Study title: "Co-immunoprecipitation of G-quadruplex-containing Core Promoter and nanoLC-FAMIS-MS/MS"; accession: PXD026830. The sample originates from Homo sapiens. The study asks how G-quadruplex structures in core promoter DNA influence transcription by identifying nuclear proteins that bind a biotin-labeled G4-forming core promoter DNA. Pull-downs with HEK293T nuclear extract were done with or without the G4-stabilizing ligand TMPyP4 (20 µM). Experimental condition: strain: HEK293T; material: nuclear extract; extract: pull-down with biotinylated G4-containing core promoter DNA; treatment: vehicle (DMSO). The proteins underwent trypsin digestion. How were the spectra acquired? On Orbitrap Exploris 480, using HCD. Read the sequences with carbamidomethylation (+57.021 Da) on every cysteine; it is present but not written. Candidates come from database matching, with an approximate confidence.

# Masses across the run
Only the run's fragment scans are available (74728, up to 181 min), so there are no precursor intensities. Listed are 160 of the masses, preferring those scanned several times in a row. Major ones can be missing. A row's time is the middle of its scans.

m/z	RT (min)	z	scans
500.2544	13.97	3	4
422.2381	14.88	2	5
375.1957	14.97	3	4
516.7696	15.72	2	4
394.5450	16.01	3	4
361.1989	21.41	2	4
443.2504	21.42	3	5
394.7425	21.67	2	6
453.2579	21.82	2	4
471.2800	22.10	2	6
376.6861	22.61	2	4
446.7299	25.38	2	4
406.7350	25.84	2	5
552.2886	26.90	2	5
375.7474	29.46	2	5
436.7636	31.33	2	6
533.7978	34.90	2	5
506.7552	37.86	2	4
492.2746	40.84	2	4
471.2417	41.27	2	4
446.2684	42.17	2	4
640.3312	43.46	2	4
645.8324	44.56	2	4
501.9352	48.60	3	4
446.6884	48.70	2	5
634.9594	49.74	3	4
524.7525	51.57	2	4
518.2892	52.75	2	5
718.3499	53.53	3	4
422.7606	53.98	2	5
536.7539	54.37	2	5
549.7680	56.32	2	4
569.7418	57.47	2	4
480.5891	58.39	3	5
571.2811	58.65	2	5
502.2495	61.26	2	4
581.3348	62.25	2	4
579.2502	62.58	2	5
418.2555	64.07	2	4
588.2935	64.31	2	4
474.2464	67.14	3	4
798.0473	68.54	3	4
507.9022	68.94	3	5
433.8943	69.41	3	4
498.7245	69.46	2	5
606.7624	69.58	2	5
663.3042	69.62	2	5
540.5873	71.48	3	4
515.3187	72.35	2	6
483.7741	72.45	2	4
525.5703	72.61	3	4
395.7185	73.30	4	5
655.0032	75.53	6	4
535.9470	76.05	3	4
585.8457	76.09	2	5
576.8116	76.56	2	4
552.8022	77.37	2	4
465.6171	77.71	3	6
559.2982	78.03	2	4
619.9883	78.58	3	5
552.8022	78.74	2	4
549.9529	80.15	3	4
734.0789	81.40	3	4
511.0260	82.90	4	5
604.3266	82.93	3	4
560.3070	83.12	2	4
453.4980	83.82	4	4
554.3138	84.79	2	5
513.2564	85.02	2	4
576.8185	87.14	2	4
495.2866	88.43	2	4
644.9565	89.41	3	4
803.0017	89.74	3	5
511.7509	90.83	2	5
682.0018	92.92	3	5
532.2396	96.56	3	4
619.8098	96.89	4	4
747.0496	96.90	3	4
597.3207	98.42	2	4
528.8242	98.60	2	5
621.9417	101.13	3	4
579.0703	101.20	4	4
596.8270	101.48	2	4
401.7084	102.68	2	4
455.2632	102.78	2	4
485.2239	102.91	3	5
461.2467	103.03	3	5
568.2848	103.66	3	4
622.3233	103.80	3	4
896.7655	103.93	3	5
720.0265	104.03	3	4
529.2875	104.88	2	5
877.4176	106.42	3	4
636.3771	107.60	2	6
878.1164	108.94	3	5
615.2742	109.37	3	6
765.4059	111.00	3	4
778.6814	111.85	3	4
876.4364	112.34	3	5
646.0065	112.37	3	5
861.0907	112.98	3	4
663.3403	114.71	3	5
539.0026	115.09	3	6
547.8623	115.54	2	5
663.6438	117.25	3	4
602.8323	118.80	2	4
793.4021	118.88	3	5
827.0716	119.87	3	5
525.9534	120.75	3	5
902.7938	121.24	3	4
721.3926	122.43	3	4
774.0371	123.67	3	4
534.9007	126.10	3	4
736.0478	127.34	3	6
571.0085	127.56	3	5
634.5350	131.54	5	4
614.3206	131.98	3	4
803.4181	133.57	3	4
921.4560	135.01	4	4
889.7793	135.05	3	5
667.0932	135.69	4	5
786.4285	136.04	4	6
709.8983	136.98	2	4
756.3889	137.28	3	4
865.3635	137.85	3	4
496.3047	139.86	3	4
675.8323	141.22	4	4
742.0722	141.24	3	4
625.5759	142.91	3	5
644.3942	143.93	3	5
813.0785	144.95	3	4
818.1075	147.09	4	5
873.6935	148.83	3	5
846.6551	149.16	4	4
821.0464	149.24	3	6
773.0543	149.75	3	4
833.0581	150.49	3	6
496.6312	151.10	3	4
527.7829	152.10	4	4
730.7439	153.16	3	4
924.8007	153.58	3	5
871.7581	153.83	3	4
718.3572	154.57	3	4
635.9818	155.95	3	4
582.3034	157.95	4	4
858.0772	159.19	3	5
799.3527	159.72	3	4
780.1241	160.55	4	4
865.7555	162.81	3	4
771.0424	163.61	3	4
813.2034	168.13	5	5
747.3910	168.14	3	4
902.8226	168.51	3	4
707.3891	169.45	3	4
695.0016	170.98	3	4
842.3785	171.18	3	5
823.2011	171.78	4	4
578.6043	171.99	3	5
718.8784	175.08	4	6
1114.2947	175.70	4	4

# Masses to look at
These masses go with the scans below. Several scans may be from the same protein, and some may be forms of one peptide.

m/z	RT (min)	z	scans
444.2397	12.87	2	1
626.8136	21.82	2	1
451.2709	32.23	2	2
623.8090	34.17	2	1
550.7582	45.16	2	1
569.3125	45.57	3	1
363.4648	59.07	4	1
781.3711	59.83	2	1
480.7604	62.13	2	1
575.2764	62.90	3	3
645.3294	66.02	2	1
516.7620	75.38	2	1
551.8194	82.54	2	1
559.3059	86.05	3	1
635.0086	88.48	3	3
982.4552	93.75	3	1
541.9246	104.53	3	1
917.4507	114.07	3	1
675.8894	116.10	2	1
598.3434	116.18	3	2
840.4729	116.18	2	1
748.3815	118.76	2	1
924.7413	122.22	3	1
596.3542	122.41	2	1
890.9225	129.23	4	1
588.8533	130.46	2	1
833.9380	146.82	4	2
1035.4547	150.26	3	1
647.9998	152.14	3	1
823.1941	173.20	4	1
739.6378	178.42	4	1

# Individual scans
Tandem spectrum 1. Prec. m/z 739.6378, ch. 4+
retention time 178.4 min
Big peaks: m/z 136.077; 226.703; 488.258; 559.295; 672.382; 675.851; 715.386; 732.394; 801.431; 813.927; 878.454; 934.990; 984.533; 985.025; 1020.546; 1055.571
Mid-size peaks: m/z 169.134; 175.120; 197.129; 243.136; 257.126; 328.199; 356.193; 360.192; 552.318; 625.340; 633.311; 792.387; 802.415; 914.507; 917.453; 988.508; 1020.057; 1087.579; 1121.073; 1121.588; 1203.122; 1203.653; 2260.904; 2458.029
Possible identities:
1. VGAGAPVYMAAVLEYLTAEILELAGNAAR with a sodium ion in place of a proton (+21.982 Da) (unlocalised), 90%
Protein: Histone H2A type 2-A (H2AC18, Q6FI13) (or a close relative)
Peak annotations:
136.08 immonium Y
169.13 int(PV-CO)
175.12 y1
197.13 int(PV)
243.14 int(LE)
257.13 int(NAA)
328.20 a5
356.19 b5
360.19 int(PVY)
488.26 y5
552.32 b7
559.30 y6
625.34 y12^2
633.31 int(PVYMAA)
672.38 y7
675.85 y13^2
715.39 b8
732.39 y14^2
801.43 y8
813.93 y15^2
878.45 y16^2
914.51 y9
917.45 b10
934.99 y17^2
984.53 y18^2
988.51 b11
1020.06 y19^2
1055.57 y20^2
1087.58 b12
1121.07 y21^2

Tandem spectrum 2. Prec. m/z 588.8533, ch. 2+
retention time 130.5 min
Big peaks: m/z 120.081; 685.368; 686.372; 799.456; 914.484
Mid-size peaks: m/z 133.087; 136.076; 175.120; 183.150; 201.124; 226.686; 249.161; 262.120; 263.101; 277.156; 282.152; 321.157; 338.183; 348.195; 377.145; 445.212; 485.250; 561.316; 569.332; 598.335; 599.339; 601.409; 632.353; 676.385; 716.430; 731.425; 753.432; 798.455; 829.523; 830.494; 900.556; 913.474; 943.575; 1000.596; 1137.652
Possible identities:
1. LYALDVLLTR, 99%
Protein: Chromatin-remodeling ATPase INO80 (INO80, Q9ULG1)
Peak annotations:
136.08 immonium Y
175.12 y1
249.16 a2
277.16 b2
348.20 b3
601.41 y5
716.43 y6
829.52 y7
900.56 y8
Likely co-fragmented peptide: GSLPLSAHGIVVAWLSR (3+), giving y4 561.32, y5 632.35, y6 731.43, y7 830.49, y8 943.58, y9 1000.60, y10 1137.65

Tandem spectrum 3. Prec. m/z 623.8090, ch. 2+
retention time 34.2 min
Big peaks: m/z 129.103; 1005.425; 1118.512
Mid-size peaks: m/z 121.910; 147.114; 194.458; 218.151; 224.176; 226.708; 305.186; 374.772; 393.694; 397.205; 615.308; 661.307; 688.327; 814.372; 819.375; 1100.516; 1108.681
Possible identities:
1. KLDEEM[+15.9949]RE[-18.0106]AK, 30%
2. KLD[-18.0106]EEM[+15.9949]REAK, 25%
3. KLDEE[-18.0106]M[+15.9949]REAK, 15%
4. KLDE[-18.0106]EM[+15.9949]REAK, 15%
The fragments leave the site open.
Protein: Chromatin-remodeling ATPase INO80 (INO80, Q9ULG1)
Peak annotations, taking the likeliest candidate:
129.10 y1-H2O
147.11 y1
218.15 y2
224.18 b2-H2O
615.31 b5
1005.43 y8
1100.52 b9
1118.51 y9

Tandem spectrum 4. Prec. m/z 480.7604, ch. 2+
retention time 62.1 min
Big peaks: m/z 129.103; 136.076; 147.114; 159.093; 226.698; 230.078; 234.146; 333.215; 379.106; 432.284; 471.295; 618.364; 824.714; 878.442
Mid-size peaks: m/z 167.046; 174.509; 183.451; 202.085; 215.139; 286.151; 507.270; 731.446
Possible identities:
1. NDLWVVSK, 99%
Protein: 5'-3' DNA helicase ZGRF1 (ZGRF1, Q86YA3)
Peak annotations:
129.10 y1-H2O
147.11 y1
159.09 immonium W
202.09 a2
230.08 b2
234.15 y2
333.22 y3
432.28 y4
618.36 y5
731.45 y6

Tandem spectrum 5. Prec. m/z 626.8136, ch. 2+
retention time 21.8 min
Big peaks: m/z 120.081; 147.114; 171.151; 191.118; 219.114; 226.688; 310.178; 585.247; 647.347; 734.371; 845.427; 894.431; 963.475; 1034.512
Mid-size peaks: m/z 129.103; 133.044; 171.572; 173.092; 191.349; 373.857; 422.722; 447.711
Possible identities:
1. AFATQSGSQDLK, 90%
Protein: Early growth response protein 1 (EGR1, P18146)
Peak annotations:
120.08 immonium F
129.10 y1-H2O
147.11 y1
173.09 int(AT)
191.12 a2
219.11 b2
422.72 y8-H2O^2
647.35 y6
734.37 y7
963.48 y9
1034.51 y10

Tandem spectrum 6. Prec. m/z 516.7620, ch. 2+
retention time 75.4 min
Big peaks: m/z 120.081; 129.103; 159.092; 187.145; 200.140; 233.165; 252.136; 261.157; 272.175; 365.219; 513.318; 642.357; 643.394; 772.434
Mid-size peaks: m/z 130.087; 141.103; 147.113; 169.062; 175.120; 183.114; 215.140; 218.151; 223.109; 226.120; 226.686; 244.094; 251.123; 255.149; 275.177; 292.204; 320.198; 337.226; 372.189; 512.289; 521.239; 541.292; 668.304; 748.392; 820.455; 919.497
Possible identities:
1. [+42.0106]-SGGFELQPR, 65%
2. something unlisted, 35%
Protein: Aprataxin and PNK-like factor (APLF, Q8IW19), if the peptide is right
Peak annotations:
120.08 immonium F
169.06 b2-H2O
175.12 y1
244.09 b3
255.15 y2-NH3
272.18 y2
513.32 y4
642.36 y5

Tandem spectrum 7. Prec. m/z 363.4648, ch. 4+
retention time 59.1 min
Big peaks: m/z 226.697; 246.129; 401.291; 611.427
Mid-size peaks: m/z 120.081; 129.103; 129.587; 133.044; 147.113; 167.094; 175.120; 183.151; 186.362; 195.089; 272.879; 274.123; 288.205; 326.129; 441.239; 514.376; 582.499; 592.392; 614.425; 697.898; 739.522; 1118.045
Possible identities:
1. LCLMGHKPILLR, 99%
Protein: 5'-3' DNA helicase ZGRF1 (ZGRF1, Q86YA3)
Peak annotations:
133.04 immonium C(cam)
167.09 int(GH-CO)
175.12 y1
195.09 int(GH)
246.13 a2
274.12 b2
288.21 y2
326.13 int(MGH)
401.29 y3
514.38 y4
611.43 y5
739.52 y6

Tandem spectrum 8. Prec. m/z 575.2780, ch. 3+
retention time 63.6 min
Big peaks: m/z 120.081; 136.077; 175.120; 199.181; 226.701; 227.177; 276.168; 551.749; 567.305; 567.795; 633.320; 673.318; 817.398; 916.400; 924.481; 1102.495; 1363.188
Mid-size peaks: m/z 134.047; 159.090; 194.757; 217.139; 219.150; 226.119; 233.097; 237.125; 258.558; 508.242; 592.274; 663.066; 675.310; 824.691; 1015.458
Possible identities:
1. ILMTYSVQDHMETR, 99%
Protein: Tyrosine-protein kinase BAZ1B (BAZ1B, Q9UIG0)
Peak annotations:
136.08 immonium Y
175.12 y1
199.18 a2
227.18 b2
233.10 int(MT)
276.17 y2
508.24 y8^2
551.75 y9^2
673.32 y5
675.31 y11-NH3^2
916.40 y7
1015.46 y8
1102.50 y9

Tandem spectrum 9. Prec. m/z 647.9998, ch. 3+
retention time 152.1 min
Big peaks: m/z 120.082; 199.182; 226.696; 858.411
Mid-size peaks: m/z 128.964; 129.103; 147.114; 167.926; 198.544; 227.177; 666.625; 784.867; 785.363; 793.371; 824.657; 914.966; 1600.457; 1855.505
Possible identities: no reliable match

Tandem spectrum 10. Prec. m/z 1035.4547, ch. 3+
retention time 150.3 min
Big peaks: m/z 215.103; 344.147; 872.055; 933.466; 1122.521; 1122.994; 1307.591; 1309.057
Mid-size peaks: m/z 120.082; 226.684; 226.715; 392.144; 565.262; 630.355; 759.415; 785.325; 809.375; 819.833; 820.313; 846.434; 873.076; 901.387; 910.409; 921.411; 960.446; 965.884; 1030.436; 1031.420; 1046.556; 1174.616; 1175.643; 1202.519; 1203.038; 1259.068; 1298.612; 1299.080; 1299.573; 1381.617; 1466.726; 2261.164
Possible identities:
1. VDEFPLCGHMVSDEYEQLSSEALEAAR plus a sodium ion in place of a proton (+21.982 Da), site not determined, 90%
Protein: Large ribosomal subunit protein uL16 (RPL10, P27635)
Peak annotations:
120.08 immonium F
215.10 b2
344.15 b3
392.14 int(DEF)
565.26 int(PLCGH)
630.36 y6
809.38 y14^2
819.83 b14^2
846.43 y8
901.39 y16-H2O^2
910.41 y16^2
933.47 y9
965.88 b16^2
1046.56 y10
1174.62 y11
1202.52 y21^2
1259.07 y22^2
1299.08 y23-NH3^2
1299.57 y23-NH3^2+i
1307.59 y23^2
1466.73 y13

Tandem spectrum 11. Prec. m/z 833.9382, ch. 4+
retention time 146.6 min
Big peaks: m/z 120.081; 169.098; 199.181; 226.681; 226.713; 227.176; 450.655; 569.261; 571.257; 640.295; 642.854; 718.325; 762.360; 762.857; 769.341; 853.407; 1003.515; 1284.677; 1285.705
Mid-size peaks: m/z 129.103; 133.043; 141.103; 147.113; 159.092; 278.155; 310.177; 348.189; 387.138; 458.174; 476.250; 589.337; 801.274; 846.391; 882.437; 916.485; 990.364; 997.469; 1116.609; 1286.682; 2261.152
Possible identities:
1. ILPTWMLAEHLSDQNLSVPAISGGNVIQGSGK, 90%
Protein: Aprataxin and PNK-like factor (APLF, Q8IW19)
Peak annotations:
129.10 y1-H2O
147.11 y1
159.09 immonium W
199.18 a2
227.18 b2
348.19 y4
476.25 y5
589.34 y6
642.85 y14^2
916.49 y10
1003.52 y11
1116.61 y12
1284.68 y14
2261.15 y23-NH3
Likely co-fragmented peptide: TEGDEEAEEEQEENLEASGDYK (3+), giving y2 310.18, y5 569.26, y6 640.30, y7 769.34, b9 990.36

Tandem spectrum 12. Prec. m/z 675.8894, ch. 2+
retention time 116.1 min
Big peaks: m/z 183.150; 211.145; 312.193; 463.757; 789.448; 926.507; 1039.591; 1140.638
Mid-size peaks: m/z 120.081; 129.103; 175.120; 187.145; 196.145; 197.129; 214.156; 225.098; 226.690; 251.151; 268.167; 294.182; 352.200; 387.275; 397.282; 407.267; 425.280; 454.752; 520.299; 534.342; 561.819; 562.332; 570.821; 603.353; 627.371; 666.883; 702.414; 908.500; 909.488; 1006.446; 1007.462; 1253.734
Possible identities:
1. PLTLHSVSELVR, 99%
Protein: Tyrosine-protein kinase BAZ1B (BAZ1B, Q9UIG0)
Peak annotations:
175.12 y1
183.15 a2
211.15 b2
225.10 int(HS)
251.15 int(LH)
294.18 b3-H2O
312.19 b3
352.20 int(TLH)
387.28 y3
397.28 a4
407.27 b4-H2O
425.28 b4
454.75 y8-H2O^2
463.76 y8^2
520.30 y9^2
534.34 a5
561.82 y10-H2O^2
562.33 b5
570.82 y10^2
603.35 y5
627.37 y11^2
666.88 p-H2O^2
702.41 y6
789.45 y7
908.50 y8-H2O
909.49 y8-NH3
926.51 y8
1039.59 y9
1140.64 y10
1253.73 y11

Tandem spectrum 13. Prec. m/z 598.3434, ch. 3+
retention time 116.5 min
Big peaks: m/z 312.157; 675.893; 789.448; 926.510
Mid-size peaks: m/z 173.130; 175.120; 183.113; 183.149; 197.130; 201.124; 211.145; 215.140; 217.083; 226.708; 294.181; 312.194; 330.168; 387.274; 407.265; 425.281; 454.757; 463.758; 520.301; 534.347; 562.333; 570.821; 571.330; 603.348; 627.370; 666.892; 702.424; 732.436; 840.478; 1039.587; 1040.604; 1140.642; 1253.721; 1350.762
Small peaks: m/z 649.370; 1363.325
Compared with scan 12, the neutral mass is about 442.24 Da heavier. The peaks in common include that scan's y8, y8^2, y9, y9^2, y10, y10^2, y11 and y11^2.
Possible identities:
1. LSEIPLTLHSVSELVR, 99%
Protein: Tyrosine-protein kinase BAZ1B (BAZ1B, Q9UIG0)
Peak annotations:
173.13 a2
175.12 y1
183.11 b2-H2O
183.15 int(IP-CO)
197.13 int(LT-H2O)
201.12 b2
211.15 int(IP)
215.14 int(LT)
217.08 int(SE)
294.18 int(PLT-H2O)
312.16 b3-H2O
312.19 int(PLT)
330.17 b3
387.27 y3
425.28 int(IPLT)
454.76 y8-H2O^2
463.76 y8^2
520.30 y9^2
562.33 int(PLTLH)
570.82 y10^2
603.35 y5
627.37 y11^2
649.37 int(PLTLHS)
666.89 y12-H2O^2
675.89 y12^2
702.42 y6
732.44 y13^2
789.45 y7
840.48 y15^2
926.51 y8
1039.59 y9
1140.64 y10
1253.72 y11
1350.76 y12

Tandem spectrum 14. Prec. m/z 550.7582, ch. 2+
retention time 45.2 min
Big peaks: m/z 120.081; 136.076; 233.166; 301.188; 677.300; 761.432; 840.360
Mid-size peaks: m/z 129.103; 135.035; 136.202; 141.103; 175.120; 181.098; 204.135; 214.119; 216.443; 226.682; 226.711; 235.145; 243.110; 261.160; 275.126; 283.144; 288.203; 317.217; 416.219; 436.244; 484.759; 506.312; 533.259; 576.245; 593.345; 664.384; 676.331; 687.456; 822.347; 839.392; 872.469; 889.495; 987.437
Possible identities:
1. LFYTCDGPK, 99%
Protein: 5'-3' DNA helicase ZGRF1 (ZGRF1, Q86YA3)
Peak annotations:
120.08 immonium F
129.10 y1-H2O
136.08 immonium Y
233.17 a2
261.16 b2
301.19 y3
416.22 y4
576.25 y5
677.30 y6
822.35 y7-H2O
840.36 y7
987.44 y8

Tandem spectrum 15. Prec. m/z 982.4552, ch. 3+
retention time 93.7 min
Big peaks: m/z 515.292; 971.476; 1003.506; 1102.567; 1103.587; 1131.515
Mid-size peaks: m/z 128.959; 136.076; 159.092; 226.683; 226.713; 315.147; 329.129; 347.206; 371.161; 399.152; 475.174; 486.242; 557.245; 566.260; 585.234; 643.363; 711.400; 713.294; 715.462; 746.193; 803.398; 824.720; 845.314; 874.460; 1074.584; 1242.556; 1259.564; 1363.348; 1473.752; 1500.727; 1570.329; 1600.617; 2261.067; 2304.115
Possible identities:
1. CLRPALYEVPDGEWQCPACQPATAR, 99%
Protein: Tyrosine-protein kinase BAZ1B (BAZ1B, Q9UIG0)
Peak annotations:
136.08 immonium Y
159.09 immonium W
315.15 int(WQ)
329.13 int(CPA)
347.21 y3
399.15 int(PDGE)
486.24 y9^2
515.29 y5
557.25 y10-H2O^2
566.26 y10^2
585.23 int(PDGEW)
643.36 y6
711.40 b6
713.29 int(PDGEWQ)
803.40 y7
874.46 b7
971.48 y9
1003.51 b8
1074.58 a9
1102.57 b9
1131.52 y10
1242.56 y11-NH3
1259.56 y11
1500.73 b13

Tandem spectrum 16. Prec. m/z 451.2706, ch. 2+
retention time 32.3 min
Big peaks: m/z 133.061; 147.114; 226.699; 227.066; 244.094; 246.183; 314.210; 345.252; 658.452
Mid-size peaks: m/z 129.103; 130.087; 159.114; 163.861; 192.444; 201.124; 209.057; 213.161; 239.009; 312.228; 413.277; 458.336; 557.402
Possible identities:
1. DQTVIVVK, 99%
Protein: Transcription factor E2F3 (E2F3, O00716)
Peak annotations:
129.10 y1-H2O
130.09 y1-NH3
147.11 y1
201.12 int(TV)
213.16 int(VI)
227.07 b2-NH3
244.09 b2
246.18 y2
312.23 int(VIV)
314.21 int(TVI)
345.25 y3
413.28 int(TVIV)
458.34 y4
557.40 y5
658.45 y6

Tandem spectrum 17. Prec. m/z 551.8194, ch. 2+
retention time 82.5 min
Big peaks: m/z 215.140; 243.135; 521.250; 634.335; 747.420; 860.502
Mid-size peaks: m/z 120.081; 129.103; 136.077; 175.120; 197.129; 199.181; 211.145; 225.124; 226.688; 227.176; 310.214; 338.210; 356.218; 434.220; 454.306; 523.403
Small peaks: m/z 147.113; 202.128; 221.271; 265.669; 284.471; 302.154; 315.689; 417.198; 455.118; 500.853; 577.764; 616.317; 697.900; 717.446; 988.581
Possible identities:
1. EIIILSCVR, 99%
Protein: 5'-3' DNA helicase ZGRF1 (ZGRF1, Q86YA3)
Peak annotations:
175.12 y1
199.18 int(II-CO)
215.14 a2
225.12 b2-H2O
227.18 int(II)
243.14 b2
338.21 b3-H2O
356.22 b3
434.22 y3
521.25 y4
634.34 y5
747.42 y6
860.50 y7

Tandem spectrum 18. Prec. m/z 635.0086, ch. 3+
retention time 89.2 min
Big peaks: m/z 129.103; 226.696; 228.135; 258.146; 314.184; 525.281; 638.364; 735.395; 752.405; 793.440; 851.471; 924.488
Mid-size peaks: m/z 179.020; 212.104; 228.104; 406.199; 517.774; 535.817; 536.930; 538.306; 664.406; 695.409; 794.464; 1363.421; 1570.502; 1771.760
Possible identities:
1. KGQPNLNVQMEYLLQK, 99%
Protein: Thyroid transcription factor 1-associated protein 26 (CCDC59, Q9P031)
Peak annotations:
129.10 y1-H2O
212.10 int(PN)
228.14 int(NL)
258.15 y2-NH3
314.18 b3
406.20 int(EYL)
517.77 y8-H2O^2
525.28 b5
638.36 b6
664.41 y5
752.41 b7
793.44 y6
851.47 b8
924.49 y7

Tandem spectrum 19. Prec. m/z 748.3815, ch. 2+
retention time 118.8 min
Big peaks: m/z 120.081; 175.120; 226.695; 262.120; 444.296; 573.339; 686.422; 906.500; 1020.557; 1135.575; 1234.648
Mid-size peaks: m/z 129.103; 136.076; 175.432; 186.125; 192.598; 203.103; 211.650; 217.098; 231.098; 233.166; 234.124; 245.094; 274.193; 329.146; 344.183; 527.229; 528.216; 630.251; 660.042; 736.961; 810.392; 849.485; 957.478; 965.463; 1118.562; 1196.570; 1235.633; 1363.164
Possible identities:
1. FNVDNGYLEGLVR, 99%
Protein: V-type proton ATPase subunit d 1 (ATP6V0D1, P61421)
Peak annotations:
120.08 immonium F
136.08 immonium Y
175.12 y1
234.12 a2
245.09 b2-NH3
262.12 b2
329.15 int(NVD)
444.30 y4
573.34 y5
630.25 b6-NH3
686.42 y6
849.49 y7
906.50 y8
1020.56 y9
1118.56 y10-NH3
1135.58 y10
1234.65 y11

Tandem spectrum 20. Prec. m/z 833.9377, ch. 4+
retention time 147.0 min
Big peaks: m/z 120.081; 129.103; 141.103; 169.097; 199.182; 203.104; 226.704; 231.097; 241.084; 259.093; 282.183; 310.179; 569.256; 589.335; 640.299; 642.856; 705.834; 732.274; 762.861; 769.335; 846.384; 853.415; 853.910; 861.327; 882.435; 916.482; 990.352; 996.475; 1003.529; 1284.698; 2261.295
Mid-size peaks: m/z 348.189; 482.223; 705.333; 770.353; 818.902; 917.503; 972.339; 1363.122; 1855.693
Same precursor as scan 11 and at about the same time. Shared peaks include that scan's y4, y6, y10, y11, y14 and y14^2.
Possible identities:
1. ILPTWMLAEHLSDQNLSVPAISGGNVIQGSGK, 60%
2. something unlisted, 40%
Protein: Aprataxin and PNK-like factor (APLF, Q8IW19), if the peptide is right
Peak annotations:
129.10 y1-H2O
199.18 a2
348.19 y4
589.34 y6
642.86 y14^2
916.48 y10
1003.53 y11
1284.70 y14
Likely co-fragmented peptide: TEGDEEAEEEQEENLEASGDYK (3+), giving b2 231.10, y2 310.18, y5 569.26, y6 640.30, b7 732.27, y9 996.48

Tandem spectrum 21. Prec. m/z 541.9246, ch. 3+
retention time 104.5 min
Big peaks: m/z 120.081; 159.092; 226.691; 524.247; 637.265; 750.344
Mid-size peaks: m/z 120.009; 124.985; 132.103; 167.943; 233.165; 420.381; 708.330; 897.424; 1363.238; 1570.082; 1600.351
Possible identities:
1. QGQNLWFLCDSQK, 90%
Protein: Tyrosine-protein kinase BAZ1B (BAZ1B, Q9UIG0)
Peak annotations:
120.08 immonium F
159.09 immonium W
524.25 b5-NH3
637.27 y5
750.34 y6
897.42 y7

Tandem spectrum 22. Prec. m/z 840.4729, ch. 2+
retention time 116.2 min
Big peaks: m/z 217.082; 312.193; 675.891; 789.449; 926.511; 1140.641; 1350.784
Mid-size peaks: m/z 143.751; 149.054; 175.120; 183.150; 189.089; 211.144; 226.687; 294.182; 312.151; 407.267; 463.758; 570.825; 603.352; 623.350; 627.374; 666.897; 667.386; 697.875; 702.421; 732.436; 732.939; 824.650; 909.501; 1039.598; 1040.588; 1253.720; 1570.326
Against scan 13, this peptide measures about 113.08 Da lighter. The peaks in common include that scan's y9, y10, y10^2, y11, y11^2, y12, y12^2 and y13^2.
Possible identities:
1. SEIPLTLHSVSELVR, 99%
Protein: Tyrosine-protein kinase BAZ1B (BAZ1B, Q9UIG0)
Peak annotations:
175.12 y1
183.15 int(IP-CO)
189.09 a2
211.14 int(IP)
217.08 b2
294.18 int(PLT-H2O)
312.19 int(PLT)
463.76 y8^2
570.83 y10^2
603.35 y5
623.35 b6-H2O
627.37 y11^2
666.90 y12-H2O^2
667.39 y12-NH3^2
675.89 y12^2
702.42 y6
732.44 y13^2
732.94 y13^2+i
789.45 y7
926.51 y8
1039.60 y9
1140.64 y10
1253.72 y11
1350.78 y12

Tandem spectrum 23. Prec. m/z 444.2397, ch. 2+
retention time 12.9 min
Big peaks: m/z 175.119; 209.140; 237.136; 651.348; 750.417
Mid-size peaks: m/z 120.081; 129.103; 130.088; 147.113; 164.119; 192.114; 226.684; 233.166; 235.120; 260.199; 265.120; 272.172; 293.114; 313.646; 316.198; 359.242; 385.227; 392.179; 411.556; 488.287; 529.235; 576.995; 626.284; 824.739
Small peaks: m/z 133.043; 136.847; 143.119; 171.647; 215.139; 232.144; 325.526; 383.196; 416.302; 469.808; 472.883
Possible identities:
1. HVYEIAR, 99%
Protein: Large ribosomal subunit protein uL11m (MRPL11, Q9Y3B7)
Peak annotations:
175.12 y1
209.14 a2
237.14 b2
265.12 b4^2
293.11 int(YE)
359.24 y3
488.29 y4
529.24 b4
651.35 y5
750.42 y6

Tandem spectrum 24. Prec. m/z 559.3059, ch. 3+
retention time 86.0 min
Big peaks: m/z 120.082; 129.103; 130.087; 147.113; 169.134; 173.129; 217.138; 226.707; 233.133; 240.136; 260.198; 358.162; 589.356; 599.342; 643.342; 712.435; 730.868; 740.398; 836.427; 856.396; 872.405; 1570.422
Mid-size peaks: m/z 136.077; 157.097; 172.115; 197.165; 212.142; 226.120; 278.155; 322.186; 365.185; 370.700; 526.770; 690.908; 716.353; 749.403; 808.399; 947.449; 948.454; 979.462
Possible identities:
1. KLDELIQSCTLDLK, 90%
Protein: Transcription factor E2F3 (E2F3, O00716)
Peak annotations:
129.10 y1-H2O
130.09 y1-NH3
147.11 y1
260.20 y2
358.16 int(LDE)
589.36 y5
599.34 b5
712.44 b6
836.43 y7
947.45 y8-NH3
948.45 y8-NH3+i

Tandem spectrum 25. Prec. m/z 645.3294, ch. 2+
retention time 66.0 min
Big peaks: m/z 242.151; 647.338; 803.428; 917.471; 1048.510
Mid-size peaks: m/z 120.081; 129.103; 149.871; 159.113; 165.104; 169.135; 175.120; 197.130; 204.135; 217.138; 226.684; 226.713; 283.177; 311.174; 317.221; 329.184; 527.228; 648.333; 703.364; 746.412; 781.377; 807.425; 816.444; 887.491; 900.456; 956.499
Possible identities:
1. GALMNGVTEIER, 99%
Protein: 5'-3' DNA helicase ZGRF1 (ZGRF1, Q86YA3)
Peak annotations:
175.12 y1
242.15 b3
527.23 b6-NH3
647.34 y5
746.41 y6
803.43 y7
917.47 y8
1048.51 y9

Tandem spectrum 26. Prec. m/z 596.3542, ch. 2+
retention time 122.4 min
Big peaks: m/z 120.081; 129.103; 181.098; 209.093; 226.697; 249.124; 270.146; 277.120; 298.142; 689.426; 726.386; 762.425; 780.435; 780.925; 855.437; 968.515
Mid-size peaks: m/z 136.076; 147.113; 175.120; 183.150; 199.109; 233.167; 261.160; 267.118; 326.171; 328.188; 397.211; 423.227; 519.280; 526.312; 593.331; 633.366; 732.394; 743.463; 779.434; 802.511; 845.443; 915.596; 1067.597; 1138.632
Possible identities:
1. FELLSLGATLK, 90%
Protein: 5'-3' DNA helicase ZGRF1 (ZGRF1, Q86YA3)
Peak annotations:
120.08 immonium F
129.10 y1-H2O
147.11 y1
249.12 a2
277.12 b2
689.43 y7
802.51 y8
915.60 y9

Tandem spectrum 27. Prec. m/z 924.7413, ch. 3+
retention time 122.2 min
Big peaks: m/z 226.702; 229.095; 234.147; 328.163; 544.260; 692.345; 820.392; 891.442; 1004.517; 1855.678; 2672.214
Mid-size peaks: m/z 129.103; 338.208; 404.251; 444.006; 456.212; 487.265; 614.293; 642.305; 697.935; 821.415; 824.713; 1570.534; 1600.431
Possible identities:
1. NNVQWMGCSLSEDGGMLAQCQGLSK with an M+2 precursor, 90%
Protein: Transcription factor E2F3 (E2F3, O00716)
Peak annotations:
129.10 y1-H2O
229.10 b2
234.15 y2
328.16 b3
404.25 y4
642.31 b5
692.35 y6
820.39 y7
891.44 y8
1004.52 y9

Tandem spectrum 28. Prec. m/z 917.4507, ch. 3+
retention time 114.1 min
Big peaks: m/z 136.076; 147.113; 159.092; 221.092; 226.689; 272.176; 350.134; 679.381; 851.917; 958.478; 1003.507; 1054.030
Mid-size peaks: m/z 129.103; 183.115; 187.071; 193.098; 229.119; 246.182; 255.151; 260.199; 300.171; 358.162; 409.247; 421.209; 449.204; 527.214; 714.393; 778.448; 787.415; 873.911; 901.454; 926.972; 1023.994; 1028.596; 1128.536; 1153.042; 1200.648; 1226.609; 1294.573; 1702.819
Possible identities:
1. WLEDVTPGYSTQEGARPGMVLSDIK with an M+1 precursor, 55%
2. something unlisted, 45%
Protein: 5'-3' DNA helicase ZGRF1 (ZGRF1, Q86YA3), if the peptide is right
Peak annotations:
129.10 y1-H2O
136.08 immonium Y
147.11 y1
159.09 immonium W
260.20 y2
272.18 a2
300.17 b2
358.16 int(LED)
1003.51 y19^2
1054.03 y20^2

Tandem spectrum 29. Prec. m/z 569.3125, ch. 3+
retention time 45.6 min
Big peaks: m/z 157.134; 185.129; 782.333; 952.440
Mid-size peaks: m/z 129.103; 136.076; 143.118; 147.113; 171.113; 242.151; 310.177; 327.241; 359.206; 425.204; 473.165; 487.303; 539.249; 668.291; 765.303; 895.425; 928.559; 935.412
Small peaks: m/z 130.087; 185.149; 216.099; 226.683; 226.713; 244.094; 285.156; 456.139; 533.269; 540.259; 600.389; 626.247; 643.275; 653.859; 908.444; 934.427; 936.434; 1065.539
Possible identities:
1. ALNTSYQSQLIKPSR, 90%
Protein: Early growth response protein 1 (EGR1, P18146)
Peak annotations:
136.08 immonium Y
157.13 a2
185.13 b2
359.21 y3
487.30 y4
600.39 y5
653.86 y11^2
928.56 y8
Likely co-fragmented peptide: ALGLNENDYK (2+), giving y1 147.11, b3 242.15, y2 310.18, y3 425.20, y4 539.25, y5 668.29, y6 782.33, y7 895.43, y8 952.44

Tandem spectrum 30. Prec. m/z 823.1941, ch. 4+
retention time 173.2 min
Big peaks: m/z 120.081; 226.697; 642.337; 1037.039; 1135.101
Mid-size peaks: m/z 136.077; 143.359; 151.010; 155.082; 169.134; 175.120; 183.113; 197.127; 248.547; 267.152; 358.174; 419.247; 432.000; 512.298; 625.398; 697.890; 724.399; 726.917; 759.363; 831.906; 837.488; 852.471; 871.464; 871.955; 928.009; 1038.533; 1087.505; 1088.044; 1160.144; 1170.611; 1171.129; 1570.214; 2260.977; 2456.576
Possible identities:
1. GPVTNAAILLAPVSMLSSDFRPSLPLPHFNK, 90%
Protein: WD repeat-containing protein 18 (WDR18, Q9BV38)
Peak annotations:
120.08 immonium F
155.08 b2
358.17 int(TNAA)
642.34 y5
724.40 b8
726.92 y12^2
837.49 b9
852.47 y7
871.46 y15^2
928.01 y16^2
1037.04 y18^2
1135.10 y20^2
1170.61 y21^2

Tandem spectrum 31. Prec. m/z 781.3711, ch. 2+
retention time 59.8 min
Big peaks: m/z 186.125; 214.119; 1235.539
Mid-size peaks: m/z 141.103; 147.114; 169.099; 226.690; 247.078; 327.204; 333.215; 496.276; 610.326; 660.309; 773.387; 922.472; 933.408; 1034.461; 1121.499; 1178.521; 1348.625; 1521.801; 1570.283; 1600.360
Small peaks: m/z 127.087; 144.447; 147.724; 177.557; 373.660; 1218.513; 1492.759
Possible identities:
1. NVLGGSTCYNYSVK, 99%
Protein: 5'-3' DNA helicase ZGRF1 (ZGRF1, Q86YA3)
Peak annotations:
147.11 y1
186.13 a2
214.12 b2
327.20 b3
333.22 y3
496.28 y4
610.33 y5
773.39 y6
933.41 y7
1034.46 y8
1121.50 y9
1178.52 y10
1218.51 y11-NH3
1235.54 y11
1348.63 y12

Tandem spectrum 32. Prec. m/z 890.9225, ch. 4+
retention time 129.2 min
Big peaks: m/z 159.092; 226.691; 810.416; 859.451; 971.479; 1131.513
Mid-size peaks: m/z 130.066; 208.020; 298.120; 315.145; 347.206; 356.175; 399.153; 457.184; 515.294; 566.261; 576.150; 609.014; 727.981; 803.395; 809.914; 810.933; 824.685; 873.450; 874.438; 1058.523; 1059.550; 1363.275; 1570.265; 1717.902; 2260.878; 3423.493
Against scan 15, this peptide measures about 615.32 Da heavier. Recurring here: that scan's y3, y5, y7, y9, y10 and y10^2. Moved by the same mass: scan 15's b9 to 1717.90 (b14 here).
Possible identities:
1. AFHLFCLRPALYEVPDGEWQCPACQPATAR, 90%
Protein: Tyrosine-protein kinase BAZ1B (BAZ1B, Q9UIG0)
Peak annotations:
159.09 immonium W
315.15 int(WQ)
347.21 y3
356.18 b3
399.15 int(PDGE)
515.29 y5
566.26 y10^2
803.40 y7
809.91 b13^2
810.42 b13^2+i
859.45 b14^2
874.44 y8
971.48 y9
1058.52 b18^2
1131.51 y10
1717.90 b14

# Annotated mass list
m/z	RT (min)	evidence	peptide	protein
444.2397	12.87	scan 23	HVYEIAR	MRPL11
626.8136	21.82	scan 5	AFATQSGSQDLK	EGR1
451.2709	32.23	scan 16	DQTVIVVK	E2F3
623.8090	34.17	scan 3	KLDEEM[+15.9949]RE[-18.0106]AK (site uncertain)	INO80
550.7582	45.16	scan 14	LFYTCDGPK	ZGRF1
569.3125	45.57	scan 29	ALNTSYQSQLIKPSR	EGR1
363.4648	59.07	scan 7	LCLMGHKPILLR	ZGRF1
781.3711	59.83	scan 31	NVLGGSTCYNYSVK	ZGRF1
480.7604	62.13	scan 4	NDLWVVSK	ZGRF1
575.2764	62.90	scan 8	ILMTYSVQDHMETR	BAZ1B
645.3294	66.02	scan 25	GALMNGVTEIER	ZGRF1
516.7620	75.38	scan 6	[+42.0106]-SGGFELQPR (uncertain)	APLF, if the peptide is right
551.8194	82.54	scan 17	EIIILSCVR	ZGRF1
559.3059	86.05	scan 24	KLDELIQSCTLDLK	E2F3
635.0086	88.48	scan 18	KGQPNLNVQMEYLLQK	CCDC59
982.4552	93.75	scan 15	CLRPALYEVPDGEWQCPACQPATAR	BAZ1B
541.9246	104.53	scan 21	QGQNLWFLCDSQK	BAZ1B
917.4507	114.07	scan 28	WLEDVTPGYSTQEGARPGMVLSDIK with an M+1 precursor (uncertain)	ZGRF1, if the peptide is right
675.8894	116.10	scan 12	PLTLHSVSELVR	BAZ1B
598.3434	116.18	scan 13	LSEIPLTLHSVSELVR	BAZ1B
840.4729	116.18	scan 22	SEIPLTLHSVSELVR	BAZ1B
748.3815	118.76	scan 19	FNVDNGYLEGLVR	ATP6V0D1
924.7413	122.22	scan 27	NNVQWMGCSLSEDGGMLAQCQGLSK with an M+2 precursor	E2F3
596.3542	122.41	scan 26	FELLSLGATLK	ZGRF1
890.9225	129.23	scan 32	AFHLFCLRPALYEVPDGEWQCPACQPATAR	BAZ1B
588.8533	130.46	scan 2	LYALDVLLTR	INO80
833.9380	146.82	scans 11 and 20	ILPTWMLAEHLSDQNLSVPAISGGNVIQGSGK	APLF
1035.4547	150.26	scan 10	VDEFPLCGHMVSDEYEQLSSEALEAAR with a sodium ion in place of a proton (+21.982 Da) (unlocalised)	RPL10
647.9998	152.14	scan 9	unlabelled	-
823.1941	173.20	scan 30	GPVTNAAILLAPVSMLSSDFRPSLPLPHFNK	WDR18
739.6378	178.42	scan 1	VGAGAPVYMAAVLEYLTAEILELAGNAAR with a sodium ion in place of a proton (+21.982 Da) (unlocalised)	H2AC18 (or a close relative)

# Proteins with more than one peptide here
- Scans 2 and 3: 2 peptides of Chromatin-remodeling ATPase INO80 (INO80, Q9ULG1). These scans cover residues 370-379 and 1103-1112 of its 1556 residues.
- Scans 4, 7, 14, 17, 25, 26 and 31: 7 peptides of 5'-3' DNA helicase ZGRF1 (ZGRF1, Q86YA3). These scans cover residues 1243-1256, 1370-1378, 1480-1487, 1594-1604, 1863-1874, 1894-1905 and 2002-2010 of its 2104 residues. Scan 28 may belong here too.
- Scans 5 and 29: 2 peptides of Early growth response protein 1 (EGR1, P18146). These scans cover residues 294-320 of its 543 residues.
- Scans 8, 12, 13, 15, 21, 22 and 32: 7 peptides of Tyrosine-protein kinase BAZ1B (BAZ1B, Q9UIG0). These scans cover residues 678-693, 756-769, 986-998 and 1208-1237 of its 1483 residues.
- Scans 16, 24 and 27: 3 peptides of Transcription factor E2F3 (E2F3, O00716). These scans cover residues 237-261, 272-285 and 312-319 of its 465 residues.